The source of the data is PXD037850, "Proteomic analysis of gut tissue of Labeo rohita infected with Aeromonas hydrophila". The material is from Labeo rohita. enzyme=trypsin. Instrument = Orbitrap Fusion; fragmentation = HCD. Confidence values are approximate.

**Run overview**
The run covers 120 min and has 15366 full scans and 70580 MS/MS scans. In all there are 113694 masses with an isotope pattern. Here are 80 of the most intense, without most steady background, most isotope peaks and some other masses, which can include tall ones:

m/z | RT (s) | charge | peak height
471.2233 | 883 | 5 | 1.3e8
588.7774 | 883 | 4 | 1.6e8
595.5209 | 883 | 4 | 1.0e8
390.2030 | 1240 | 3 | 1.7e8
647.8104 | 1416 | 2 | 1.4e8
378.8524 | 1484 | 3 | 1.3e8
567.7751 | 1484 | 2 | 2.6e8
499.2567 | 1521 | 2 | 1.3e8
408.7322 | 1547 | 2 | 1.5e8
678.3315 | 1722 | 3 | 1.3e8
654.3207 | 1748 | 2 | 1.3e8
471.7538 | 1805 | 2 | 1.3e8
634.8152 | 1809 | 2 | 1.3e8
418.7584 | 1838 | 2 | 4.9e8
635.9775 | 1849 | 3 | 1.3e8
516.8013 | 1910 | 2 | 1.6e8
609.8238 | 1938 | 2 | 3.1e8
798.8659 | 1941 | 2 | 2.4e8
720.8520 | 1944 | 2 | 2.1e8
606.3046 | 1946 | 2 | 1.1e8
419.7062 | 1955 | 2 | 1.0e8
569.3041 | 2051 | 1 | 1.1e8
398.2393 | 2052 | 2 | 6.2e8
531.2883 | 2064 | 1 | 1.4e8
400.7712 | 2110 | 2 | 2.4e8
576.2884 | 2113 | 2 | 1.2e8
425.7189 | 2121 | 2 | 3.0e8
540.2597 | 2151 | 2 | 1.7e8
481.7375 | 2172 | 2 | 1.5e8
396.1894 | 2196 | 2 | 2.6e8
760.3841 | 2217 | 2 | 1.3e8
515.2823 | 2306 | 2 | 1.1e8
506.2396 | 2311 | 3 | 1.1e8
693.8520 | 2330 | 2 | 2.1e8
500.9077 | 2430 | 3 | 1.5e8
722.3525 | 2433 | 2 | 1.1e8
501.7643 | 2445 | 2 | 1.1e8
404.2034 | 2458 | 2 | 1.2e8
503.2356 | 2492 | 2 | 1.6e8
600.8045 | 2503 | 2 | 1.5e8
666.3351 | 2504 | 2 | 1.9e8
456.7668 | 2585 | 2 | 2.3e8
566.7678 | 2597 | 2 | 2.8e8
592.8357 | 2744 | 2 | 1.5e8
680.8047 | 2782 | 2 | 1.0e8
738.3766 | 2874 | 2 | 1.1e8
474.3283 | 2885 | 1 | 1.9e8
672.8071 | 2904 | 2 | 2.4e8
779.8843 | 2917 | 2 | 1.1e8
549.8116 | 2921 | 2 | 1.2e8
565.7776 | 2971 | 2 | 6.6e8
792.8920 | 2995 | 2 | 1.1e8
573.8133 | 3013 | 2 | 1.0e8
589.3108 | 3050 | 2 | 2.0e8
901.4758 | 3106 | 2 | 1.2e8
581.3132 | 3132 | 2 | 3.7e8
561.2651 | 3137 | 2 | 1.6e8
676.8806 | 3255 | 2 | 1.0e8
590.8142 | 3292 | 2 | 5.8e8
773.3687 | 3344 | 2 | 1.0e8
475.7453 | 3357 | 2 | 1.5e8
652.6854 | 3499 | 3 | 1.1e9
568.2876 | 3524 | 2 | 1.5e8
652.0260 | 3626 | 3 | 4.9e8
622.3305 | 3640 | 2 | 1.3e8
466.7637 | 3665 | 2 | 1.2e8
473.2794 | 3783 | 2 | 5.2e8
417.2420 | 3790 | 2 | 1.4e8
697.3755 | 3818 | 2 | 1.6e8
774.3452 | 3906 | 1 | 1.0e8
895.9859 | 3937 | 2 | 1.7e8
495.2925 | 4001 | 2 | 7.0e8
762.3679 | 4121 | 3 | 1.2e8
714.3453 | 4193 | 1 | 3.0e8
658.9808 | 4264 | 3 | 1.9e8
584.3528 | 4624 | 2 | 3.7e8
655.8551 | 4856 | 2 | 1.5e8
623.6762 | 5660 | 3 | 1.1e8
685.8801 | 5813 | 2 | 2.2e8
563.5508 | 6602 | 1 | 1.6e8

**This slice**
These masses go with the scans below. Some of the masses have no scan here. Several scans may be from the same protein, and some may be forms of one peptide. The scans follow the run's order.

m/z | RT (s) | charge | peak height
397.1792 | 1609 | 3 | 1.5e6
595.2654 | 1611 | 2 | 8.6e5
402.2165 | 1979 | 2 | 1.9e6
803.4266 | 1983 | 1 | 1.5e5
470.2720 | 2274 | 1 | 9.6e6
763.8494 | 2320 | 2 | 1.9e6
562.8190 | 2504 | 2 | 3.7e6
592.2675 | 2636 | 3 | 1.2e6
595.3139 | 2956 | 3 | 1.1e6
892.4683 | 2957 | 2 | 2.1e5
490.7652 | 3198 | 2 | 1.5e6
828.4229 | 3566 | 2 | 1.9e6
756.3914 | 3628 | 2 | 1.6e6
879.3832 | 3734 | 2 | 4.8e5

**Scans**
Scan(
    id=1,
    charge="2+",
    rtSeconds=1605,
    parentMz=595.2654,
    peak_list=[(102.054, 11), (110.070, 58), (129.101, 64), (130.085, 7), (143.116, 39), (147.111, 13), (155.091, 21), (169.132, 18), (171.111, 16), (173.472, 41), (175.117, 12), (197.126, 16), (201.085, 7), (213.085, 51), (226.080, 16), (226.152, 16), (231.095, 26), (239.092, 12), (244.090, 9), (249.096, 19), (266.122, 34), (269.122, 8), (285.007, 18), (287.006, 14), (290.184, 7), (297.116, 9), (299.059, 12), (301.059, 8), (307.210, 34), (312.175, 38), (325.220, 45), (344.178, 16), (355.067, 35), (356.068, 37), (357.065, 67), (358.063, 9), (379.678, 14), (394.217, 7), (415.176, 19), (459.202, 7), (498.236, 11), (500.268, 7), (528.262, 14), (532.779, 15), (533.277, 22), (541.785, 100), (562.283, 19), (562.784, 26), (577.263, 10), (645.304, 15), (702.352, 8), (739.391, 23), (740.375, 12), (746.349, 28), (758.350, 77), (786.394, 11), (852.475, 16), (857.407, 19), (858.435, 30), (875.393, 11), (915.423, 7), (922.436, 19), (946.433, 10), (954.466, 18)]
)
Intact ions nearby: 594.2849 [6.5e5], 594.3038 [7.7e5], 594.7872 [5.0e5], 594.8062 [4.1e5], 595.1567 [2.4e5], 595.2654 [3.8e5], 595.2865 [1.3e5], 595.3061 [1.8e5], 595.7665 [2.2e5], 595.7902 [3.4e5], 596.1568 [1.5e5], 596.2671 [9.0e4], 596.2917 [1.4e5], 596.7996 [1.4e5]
Fragment matches:
175.117 → y1 +R
312.175 → y2 +H
498.236 → y4 +AD
645.304 → y5 +F
746.349 → y6 +T
875.393 → y7 +E
946.433 → y8 +A
244.090 → b2 +EN
226.080 → b2-H2O
297.116 → b3-H2O
102.054 → a1
110.070 → Imm-H
Plausible peptides: {"ENAETFADHR": "99%"}
Source protein: Talin-1 isoform X1 (ROHU_010429, A0A498LW71)

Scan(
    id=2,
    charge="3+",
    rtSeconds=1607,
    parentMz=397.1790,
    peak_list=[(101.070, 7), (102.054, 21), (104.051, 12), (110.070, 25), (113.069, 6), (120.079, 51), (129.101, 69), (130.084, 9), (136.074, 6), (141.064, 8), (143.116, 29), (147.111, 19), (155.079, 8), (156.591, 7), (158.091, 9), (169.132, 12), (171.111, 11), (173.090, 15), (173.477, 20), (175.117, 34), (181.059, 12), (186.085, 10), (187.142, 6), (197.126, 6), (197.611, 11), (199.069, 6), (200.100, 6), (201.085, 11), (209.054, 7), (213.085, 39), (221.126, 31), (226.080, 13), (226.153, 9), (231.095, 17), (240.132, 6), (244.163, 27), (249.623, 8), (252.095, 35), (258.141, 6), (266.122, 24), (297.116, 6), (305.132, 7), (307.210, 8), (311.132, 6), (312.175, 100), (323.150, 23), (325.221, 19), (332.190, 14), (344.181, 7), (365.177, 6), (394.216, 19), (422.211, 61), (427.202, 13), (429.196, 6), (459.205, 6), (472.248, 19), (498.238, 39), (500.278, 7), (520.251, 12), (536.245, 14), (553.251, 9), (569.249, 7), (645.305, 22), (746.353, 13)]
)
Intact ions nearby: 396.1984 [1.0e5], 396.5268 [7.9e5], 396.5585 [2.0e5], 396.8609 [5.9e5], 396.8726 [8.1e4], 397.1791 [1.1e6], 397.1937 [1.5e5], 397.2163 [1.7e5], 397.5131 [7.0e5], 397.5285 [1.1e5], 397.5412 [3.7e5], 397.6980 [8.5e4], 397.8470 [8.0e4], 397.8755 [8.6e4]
Same neutral mass as scan 1, at another charge and at about the same time. Shared peaks include scan 1's y1, y2, y4, y5 and y6.
Fragment matches:
175.117 → y1 +R
312.175 → y2 +H
156.591 → y2++
427.202 → y3 +D
498.238 → y4 +A
249.623 → y4++
645.305 → y5 +F
746.353 → y6 +T
158.091 → y1-NH3
429.196 → y7-H2O++
226.080 → b2-H2O
297.116 → b3-H2O
102.054 → a1
110.070 → Imm-H
120.079 → Imm-F
Plausible peptides: {"ENAETFADHR": "99%"}
Source protein: Talin-1 isoform X1 (ROHU_010429, A0A498LW71)

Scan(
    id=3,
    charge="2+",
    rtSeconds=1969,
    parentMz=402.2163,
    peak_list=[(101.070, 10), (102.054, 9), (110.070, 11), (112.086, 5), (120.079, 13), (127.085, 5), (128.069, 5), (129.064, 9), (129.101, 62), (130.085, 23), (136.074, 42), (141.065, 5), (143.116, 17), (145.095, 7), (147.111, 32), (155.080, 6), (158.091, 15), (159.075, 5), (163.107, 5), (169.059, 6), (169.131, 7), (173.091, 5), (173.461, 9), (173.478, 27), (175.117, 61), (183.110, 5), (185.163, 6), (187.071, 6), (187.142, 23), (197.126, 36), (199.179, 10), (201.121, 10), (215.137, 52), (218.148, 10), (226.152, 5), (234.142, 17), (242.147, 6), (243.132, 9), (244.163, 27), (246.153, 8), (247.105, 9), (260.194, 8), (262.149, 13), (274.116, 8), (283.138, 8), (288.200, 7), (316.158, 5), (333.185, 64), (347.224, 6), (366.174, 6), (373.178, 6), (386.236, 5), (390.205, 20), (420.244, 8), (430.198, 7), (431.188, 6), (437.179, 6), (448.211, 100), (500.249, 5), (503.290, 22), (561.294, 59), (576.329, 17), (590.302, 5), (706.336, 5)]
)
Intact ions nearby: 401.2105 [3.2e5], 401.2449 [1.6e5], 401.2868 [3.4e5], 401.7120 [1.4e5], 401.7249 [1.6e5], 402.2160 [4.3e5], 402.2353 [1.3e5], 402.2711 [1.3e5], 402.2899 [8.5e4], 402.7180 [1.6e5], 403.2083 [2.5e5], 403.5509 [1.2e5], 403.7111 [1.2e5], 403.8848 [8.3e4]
Fragment matches:
175.117 → y1 +R
246.153 → y2 +A
333.185 → y3 +S
448.211 → y4 +D
561.294 → y5 +I
243.132 → b2 +EL
158.091 → y1-NH3
316.158 → y3-NH3
430.198 → y4-H2O
431.188 → y4-NH3
102.054 → a1
215.137 → a2
112.086 → Imm-R-NH3
Plausible peptides: {"ELIDSAR": "90%"}
Source protein: Talin-1 isoform X1 (ROHU_010429, A0A498LW71)

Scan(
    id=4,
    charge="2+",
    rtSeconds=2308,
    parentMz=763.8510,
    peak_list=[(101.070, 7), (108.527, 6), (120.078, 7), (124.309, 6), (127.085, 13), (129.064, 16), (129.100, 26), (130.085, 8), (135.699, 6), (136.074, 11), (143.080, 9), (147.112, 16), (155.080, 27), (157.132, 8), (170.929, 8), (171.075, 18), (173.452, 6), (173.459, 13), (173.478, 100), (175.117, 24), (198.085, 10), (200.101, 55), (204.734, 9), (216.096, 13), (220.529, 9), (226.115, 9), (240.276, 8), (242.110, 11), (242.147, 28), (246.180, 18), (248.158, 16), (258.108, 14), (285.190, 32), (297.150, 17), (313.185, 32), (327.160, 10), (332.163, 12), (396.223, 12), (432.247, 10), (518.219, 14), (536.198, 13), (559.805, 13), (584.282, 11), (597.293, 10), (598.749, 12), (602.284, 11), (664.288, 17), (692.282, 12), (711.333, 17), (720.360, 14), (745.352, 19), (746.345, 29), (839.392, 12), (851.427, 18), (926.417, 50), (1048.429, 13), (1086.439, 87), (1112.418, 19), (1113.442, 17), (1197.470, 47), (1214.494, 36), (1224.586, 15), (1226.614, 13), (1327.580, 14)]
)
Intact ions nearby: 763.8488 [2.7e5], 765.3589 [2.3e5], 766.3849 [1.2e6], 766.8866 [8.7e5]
Fragment matches:
147.112 → y1 +K
248.158 → y2 +T
597.293 → y5 +DSF
711.333 → y6 +N
839.392 → y7 +Q
926.417 → y8 +S
1086.439 → y9 +C(+57.02)
1214.494 → y10 +Q
1327.580 → y11 +L
664.288 → y11++
129.064 → b2 +AG
200.101 → b3 +A
313.185 → b4 +L
129.100 → y1-H2O
130.085 → y1-NH3
1197.470 → y10-NH3
598.749 → y10-H2O++
101.070 → a2
285.190 → a4
242.147 → GAL internal
120.078 → Imm-F
Plausible peptides: {"AGALQC(+57.02)SQNDSFTK": "99%"}
Source protein: Talin-1 isoform X1 (ROHU_010429, A0A498LW71)

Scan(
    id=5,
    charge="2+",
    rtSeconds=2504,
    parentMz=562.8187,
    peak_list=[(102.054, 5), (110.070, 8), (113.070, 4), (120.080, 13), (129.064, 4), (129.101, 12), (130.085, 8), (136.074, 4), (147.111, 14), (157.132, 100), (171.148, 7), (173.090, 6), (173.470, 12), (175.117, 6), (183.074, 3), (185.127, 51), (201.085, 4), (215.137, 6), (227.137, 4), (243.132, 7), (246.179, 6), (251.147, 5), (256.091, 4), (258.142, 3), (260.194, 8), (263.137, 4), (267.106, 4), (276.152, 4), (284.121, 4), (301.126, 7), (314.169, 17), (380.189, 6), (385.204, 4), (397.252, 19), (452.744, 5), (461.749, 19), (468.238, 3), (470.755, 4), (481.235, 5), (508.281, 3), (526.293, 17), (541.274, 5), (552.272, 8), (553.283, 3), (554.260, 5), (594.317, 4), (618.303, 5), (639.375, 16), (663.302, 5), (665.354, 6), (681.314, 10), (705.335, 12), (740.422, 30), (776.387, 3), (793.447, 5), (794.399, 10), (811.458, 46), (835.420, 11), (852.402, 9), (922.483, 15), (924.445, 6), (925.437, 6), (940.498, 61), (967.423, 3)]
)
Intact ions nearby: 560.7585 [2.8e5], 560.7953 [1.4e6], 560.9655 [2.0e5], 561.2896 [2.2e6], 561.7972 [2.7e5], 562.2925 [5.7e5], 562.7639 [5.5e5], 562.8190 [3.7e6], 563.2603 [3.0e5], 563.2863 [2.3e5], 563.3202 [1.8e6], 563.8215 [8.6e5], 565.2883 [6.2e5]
Fragment matches:
147.111 → y1 +K
260.194 → y2 +I
397.252 → y3 +H
526.293 → y4 +E
639.375 → y5 +I
740.422 → y6 +T
811.458 → y7 +A
940.498 → y8 +E
470.755 → y8++
185.127 → b2 +AL
314.169 → b3 +E
385.204 → b4 +A
129.101 → y1-H2O
130.085 → y1-NH3
508.281 → y4-H2O
793.447 → y7-H2O
922.483 → y8-H2O
461.749 → y8-H2O++
468.238 → b5-H2O
157.132 → a2
173.090 → AT internal
183.074 → EA-H2O internal
201.085 → EA internal
215.137 → TI internal
243.132 → LE internal
251.147 → HI internal
267.106 → EH internal
380.189 → IEH internal
481.235 → TIEH internal
102.054 → Imm-E
110.070 → Imm-H
Plausible peptides: {"ALEATIEHIK": "99%"}
Source protein: Talin-1 isoform X1 (ROHU_010429, A0A498LW71)

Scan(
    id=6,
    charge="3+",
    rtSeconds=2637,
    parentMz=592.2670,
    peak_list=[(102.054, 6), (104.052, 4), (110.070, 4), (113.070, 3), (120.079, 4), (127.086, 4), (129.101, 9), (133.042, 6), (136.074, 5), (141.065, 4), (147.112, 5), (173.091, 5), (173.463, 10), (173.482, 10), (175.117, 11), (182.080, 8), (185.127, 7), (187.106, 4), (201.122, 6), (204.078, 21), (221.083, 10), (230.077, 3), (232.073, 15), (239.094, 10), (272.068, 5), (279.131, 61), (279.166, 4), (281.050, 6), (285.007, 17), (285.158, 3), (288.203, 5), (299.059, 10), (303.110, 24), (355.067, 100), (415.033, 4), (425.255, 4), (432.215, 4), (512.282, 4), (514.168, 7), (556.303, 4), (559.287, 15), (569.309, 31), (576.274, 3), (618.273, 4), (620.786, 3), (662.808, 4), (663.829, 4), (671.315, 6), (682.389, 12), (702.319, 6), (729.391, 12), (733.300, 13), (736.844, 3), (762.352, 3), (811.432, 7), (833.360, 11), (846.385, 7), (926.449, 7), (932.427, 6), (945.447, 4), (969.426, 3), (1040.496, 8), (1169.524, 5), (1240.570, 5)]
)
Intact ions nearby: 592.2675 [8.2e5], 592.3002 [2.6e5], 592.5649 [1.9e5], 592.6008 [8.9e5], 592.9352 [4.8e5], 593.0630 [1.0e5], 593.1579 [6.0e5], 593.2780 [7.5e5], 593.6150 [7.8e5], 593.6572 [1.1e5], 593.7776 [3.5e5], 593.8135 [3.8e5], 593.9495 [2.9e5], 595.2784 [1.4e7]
Fragment matches:
175.117 → y1 +R
288.203 → y2 +I
425.255 → y3 +H
512.282 → y4 +S
569.309 → y5 +G
285.158 → y5++
682.389 → y6 +I
811.432 → y7 +E
926.449 → y8 +D
1040.496 → y9 +N
1169.524 → y10 +E
1240.570 → y11 +A
620.786 → y11++
671.315 → y12++ +T
736.844 → y13++ +M
232.073 → b2 +C(+57.02)A
303.110 → b3 +A
576.274 → y10-H2O++
662.808 → y12-NH3++
133.042 → a1
204.078 → a2
102.054 → Imm-E
104.052 → Imm-M
110.070 → Imm-H
Plausible peptides: {"C(+57.02)AAMTAENDEIGSHIR": "99%"}
Source protein: Talin-1 isoform X1 (ROHU_010429, A0A498LW71)

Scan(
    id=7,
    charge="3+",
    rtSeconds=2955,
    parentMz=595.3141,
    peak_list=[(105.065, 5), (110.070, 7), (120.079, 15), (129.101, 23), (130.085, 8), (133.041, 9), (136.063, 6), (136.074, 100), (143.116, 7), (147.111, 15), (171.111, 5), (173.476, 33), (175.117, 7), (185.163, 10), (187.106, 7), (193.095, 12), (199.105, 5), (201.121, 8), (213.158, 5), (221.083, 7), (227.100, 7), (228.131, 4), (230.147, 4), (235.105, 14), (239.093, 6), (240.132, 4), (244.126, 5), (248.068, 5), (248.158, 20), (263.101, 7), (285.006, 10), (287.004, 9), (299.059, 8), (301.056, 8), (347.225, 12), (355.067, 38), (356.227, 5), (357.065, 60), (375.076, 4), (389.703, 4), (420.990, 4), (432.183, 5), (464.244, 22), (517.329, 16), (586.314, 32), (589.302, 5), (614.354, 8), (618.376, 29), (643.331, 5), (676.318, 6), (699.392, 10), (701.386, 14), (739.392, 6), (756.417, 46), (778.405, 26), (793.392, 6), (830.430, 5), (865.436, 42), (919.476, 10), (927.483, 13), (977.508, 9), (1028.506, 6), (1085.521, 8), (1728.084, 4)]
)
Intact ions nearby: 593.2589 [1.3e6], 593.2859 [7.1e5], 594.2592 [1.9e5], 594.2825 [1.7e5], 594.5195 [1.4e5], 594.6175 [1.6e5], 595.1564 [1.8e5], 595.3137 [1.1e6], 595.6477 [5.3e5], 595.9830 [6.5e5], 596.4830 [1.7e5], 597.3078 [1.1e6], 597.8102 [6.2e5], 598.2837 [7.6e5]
Fragment matches:
147.111 → y1 +K
248.158 → y2 +T
347.225 → y3 +V
517.329 → y5 +GL
618.376 → y6 +T
778.405 → y7 +C(+57.02)
389.703 → y7++
865.436 → y8 +S
1028.506 → y9 +Y
1085.521 → y10 +G
356.227 → b3 +KQV
586.314 → b5 +TE
699.392 → b6 +L
756.417 → b7 +G
919.476 → b8 +Y
129.101 → y1-H2O
130.085 → y1-NH3
230.147 → y2-H2O
240.132 → b2-NH3
120.079 → b2-H2O++
739.392 → b7-NH3
589.302 → parent-H2O+++
143.116 → LG-CO internal
171.111 → LG internal
185.163 → LV-CO internal
201.121 → VT internal
213.158 → LV internal
228.131 → QV internal
248.068 → SC(+57.02) internal
133.041 → Imm-C(cam)
136.074 → Imm-Y
Plausible peptides: {"KQVTELGYSC(+57.02)TGLVTK": "99%"}
Source protein: Talin-1 isoform X1 (ROHU_010429, A0A498LW71)

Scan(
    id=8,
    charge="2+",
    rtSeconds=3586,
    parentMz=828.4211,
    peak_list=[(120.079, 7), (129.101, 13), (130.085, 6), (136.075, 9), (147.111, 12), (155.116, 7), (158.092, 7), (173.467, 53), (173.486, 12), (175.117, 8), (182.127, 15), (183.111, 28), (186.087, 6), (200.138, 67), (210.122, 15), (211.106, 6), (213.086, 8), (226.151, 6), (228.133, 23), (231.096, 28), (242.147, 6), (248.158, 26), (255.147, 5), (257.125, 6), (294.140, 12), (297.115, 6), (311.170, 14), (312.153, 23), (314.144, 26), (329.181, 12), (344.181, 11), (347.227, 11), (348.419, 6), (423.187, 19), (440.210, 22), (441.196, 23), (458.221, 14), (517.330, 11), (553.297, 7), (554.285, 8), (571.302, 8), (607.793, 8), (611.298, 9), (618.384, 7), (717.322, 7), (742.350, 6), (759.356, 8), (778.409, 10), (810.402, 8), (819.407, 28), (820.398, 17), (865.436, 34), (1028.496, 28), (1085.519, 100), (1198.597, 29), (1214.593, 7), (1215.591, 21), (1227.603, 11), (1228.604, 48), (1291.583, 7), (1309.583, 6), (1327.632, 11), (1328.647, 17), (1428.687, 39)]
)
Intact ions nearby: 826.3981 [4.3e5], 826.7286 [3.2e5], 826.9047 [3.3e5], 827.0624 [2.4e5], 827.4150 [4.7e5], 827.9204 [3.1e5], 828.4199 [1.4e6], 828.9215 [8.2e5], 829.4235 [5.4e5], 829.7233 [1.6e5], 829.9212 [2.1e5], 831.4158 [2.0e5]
Compared with scan 7, this peptide measures about 128.09 Da lighter. Shared peaks include scan 7's y2, y3, y5, y6, y7, y8, y9 and y10. Moved by the same mass: scan 7's b3 to 228.133 (b2 here), b5 to 458.221 (b4 here), b6 to 571.302 (b5 here).
Fragment matches:
147.111 → y1 +K
248.158 → y2 +T
347.227 → y3 +V
517.330 → y5 +GL
618.384 → y6 +T
778.409 → y7 +C(+57.02)
865.436 → y8 +S
1028.496 → y9 +Y
1085.519 → y10 +G
1198.597 → y11 +L
1327.632 → y12 +E
1428.687 → y13 +T
228.133 → b2 +QV
329.181 → b3 +T
458.221 → b4 +E
571.302 → b5 +L
1309.583 → b12
129.101 → y1-H2O
130.085 → y1-NH3
210.122 → b2-H2O
211.106 → b2-NH3
311.170 → b3-H2O
312.153 → b3-NH3
440.210 → b4-H2O
441.196 → b4-NH3
553.297 → b5-H2O
554.285 → b5-NH3
611.298 → b6-NH3
1291.583 → b12-H2O
200.138 → a2
819.407 → parent-H2O++
213.086 → TE-H2O internal
231.096 → TE internal
344.181 → TEL internal
136.075 → Imm-Y
1328.647 → y12 isotope
Plausible peptides: {"QVTELGYSC(+57.02)TGLVTK": "99%"}
Source protein: Talin-1 isoform X1 (ROHU_010429, A0A498LW71)

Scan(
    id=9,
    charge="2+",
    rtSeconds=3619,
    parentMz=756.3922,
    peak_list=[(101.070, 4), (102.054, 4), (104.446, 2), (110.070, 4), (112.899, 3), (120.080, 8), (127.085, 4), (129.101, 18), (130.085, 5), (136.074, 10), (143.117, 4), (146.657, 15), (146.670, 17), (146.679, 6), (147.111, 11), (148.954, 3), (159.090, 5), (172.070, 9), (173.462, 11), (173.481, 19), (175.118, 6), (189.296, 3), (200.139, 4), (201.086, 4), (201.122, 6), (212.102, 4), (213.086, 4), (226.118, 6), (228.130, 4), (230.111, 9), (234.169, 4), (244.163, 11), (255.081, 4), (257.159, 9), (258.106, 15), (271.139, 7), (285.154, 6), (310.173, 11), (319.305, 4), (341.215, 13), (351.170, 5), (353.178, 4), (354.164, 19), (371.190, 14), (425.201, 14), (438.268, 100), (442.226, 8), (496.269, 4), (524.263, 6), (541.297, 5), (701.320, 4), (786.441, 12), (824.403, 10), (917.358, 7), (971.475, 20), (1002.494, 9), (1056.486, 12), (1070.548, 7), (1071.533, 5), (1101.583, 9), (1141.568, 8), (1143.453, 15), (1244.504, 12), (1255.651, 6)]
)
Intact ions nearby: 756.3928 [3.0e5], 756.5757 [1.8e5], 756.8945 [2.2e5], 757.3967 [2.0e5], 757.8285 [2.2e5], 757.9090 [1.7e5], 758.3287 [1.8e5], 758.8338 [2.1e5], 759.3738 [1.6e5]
Fragment matches:
147.111 → y1 +K
244.163 → y2 +P
341.215 → y3 +P
438.268 → y4 +P
824.403 → y8
971.475 → y9 +F
1070.548 → y10 +V
1141.568 → y11 +A
258.106 → b2 +QE
371.190 → b3 +L
442.226 → b4 +A
541.297 → b5 +V
129.101 → y1-H2O
130.085 → y1-NH3
353.178 → b3-H2O
354.164 → b3-NH3
425.201 → b4-NH3
524.263 → b5-NH3
1056.486 → b10-H2O
101.070 → a1
230.111 → a2
213.086 → PD internal
102.054 → Imm-E
120.080 → Imm-F
Plausible peptides: {"QELAVFSSPDPPPK": "99%"}
Source protein: Talin-1 isoform X1 (ROHU_010429, A0A498LW71)

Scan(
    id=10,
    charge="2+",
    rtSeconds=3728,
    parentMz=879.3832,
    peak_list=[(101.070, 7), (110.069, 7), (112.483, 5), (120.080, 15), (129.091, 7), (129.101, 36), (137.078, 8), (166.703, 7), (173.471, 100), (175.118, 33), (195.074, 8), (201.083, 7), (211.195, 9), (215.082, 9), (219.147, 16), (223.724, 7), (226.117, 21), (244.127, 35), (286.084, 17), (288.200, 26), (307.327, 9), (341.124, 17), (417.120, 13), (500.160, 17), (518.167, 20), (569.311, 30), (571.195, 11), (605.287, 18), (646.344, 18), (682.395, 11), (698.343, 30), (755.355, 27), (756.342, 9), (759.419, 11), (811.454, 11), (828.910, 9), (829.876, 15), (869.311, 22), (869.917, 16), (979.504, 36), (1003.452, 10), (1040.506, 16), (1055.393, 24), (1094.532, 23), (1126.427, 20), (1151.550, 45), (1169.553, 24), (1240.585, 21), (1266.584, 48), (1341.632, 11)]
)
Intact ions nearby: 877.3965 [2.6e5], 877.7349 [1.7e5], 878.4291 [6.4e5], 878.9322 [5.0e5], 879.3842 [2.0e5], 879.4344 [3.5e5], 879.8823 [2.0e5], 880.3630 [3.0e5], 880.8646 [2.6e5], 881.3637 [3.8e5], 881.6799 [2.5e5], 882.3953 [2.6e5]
Relative to scan 6, this peptide measures about 17.03 Da lighter. Shared peaks include scan 6's y1, y2, y5, y6, y9 and y11. Moved by the same mass: that scan's b3 to 286.084.
Fragment matches:
175.118 → y1 +R
288.200 → y2 +I
569.311 → y5 +GSH
682.395 → y6 +I
1040.506 → y9 +NDE
1169.553 → y10 +E
1240.585 → y11 +A
1341.632 → y12 +T
286.084 → b3 +C(+39.99)AA
417.120 → b4 +M
518.167 → b5 +T
500.160 → b5-H2O
571.195 → b6-H2O
110.069 → Imm-H
Plausible peptides: {"C(+39.99)AAMTAENDEIGSHIR": "70%"}
Source protein: Talin-1 isoform X1 (ROHU_010429, A0A498LW71), if the peptide is right

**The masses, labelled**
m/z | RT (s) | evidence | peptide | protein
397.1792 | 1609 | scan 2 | ENAETFADHR | Talin-1 isoform X1 (A0A498LW71)
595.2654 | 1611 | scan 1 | ENAETFADHR | Talin-1 isoform X1 (A0A498LW71)
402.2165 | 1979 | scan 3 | ELIDSAR | Talin-1 isoform X1 (A0A498LW71)
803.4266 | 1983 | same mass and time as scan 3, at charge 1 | ELIDSAR | Talin-1 isoform X1 (A0A498LW71)
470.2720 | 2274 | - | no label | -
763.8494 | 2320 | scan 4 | AGALQC(+57.02)SQNDSFTK | Talin-1 isoform X1 (A0A498LW71)
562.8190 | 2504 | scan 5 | ALEATIEHIK | Talin-1 isoform X1 (A0A498LW71)
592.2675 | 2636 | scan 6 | C(+57.02)AAMTAENDEIGSHIR | Talin-1 isoform X1 (A0A498LW71)
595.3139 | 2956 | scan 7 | KQVTELGYSC(+57.02)TGLVTK | Talin-1 isoform X1 (A0A498LW71)
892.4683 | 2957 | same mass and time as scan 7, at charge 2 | KQVTELGYSC(+57.02)TGLVTK | Talin-1 isoform X1 (A0A498LW71)
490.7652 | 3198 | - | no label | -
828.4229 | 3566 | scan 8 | QVTELGYSC(+57.02)TGLVTK | Talin-1 isoform X1 (A0A498LW71)
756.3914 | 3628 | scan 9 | QELAVFSSPDPPPK | Talin-1 isoform X1 (A0A498LW71)
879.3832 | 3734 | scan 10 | C(+39.99)AAMTAENDEIGSHIR (uncertain) | Talin-1 isoform X1 (A0A498LW71), if the peptide is right

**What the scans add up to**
- Scans 1, 2, 3, 4, 5, 6, 7, 8 and 9: 8 peptides of Talin-1 isoform X1 (ROHU_010429, A0A498LW71). These scans cover residues 1858-1903, 1905-1911, 1963-1972 and 2101-2124 of its 2491 residues. Scan 10 may belong here too.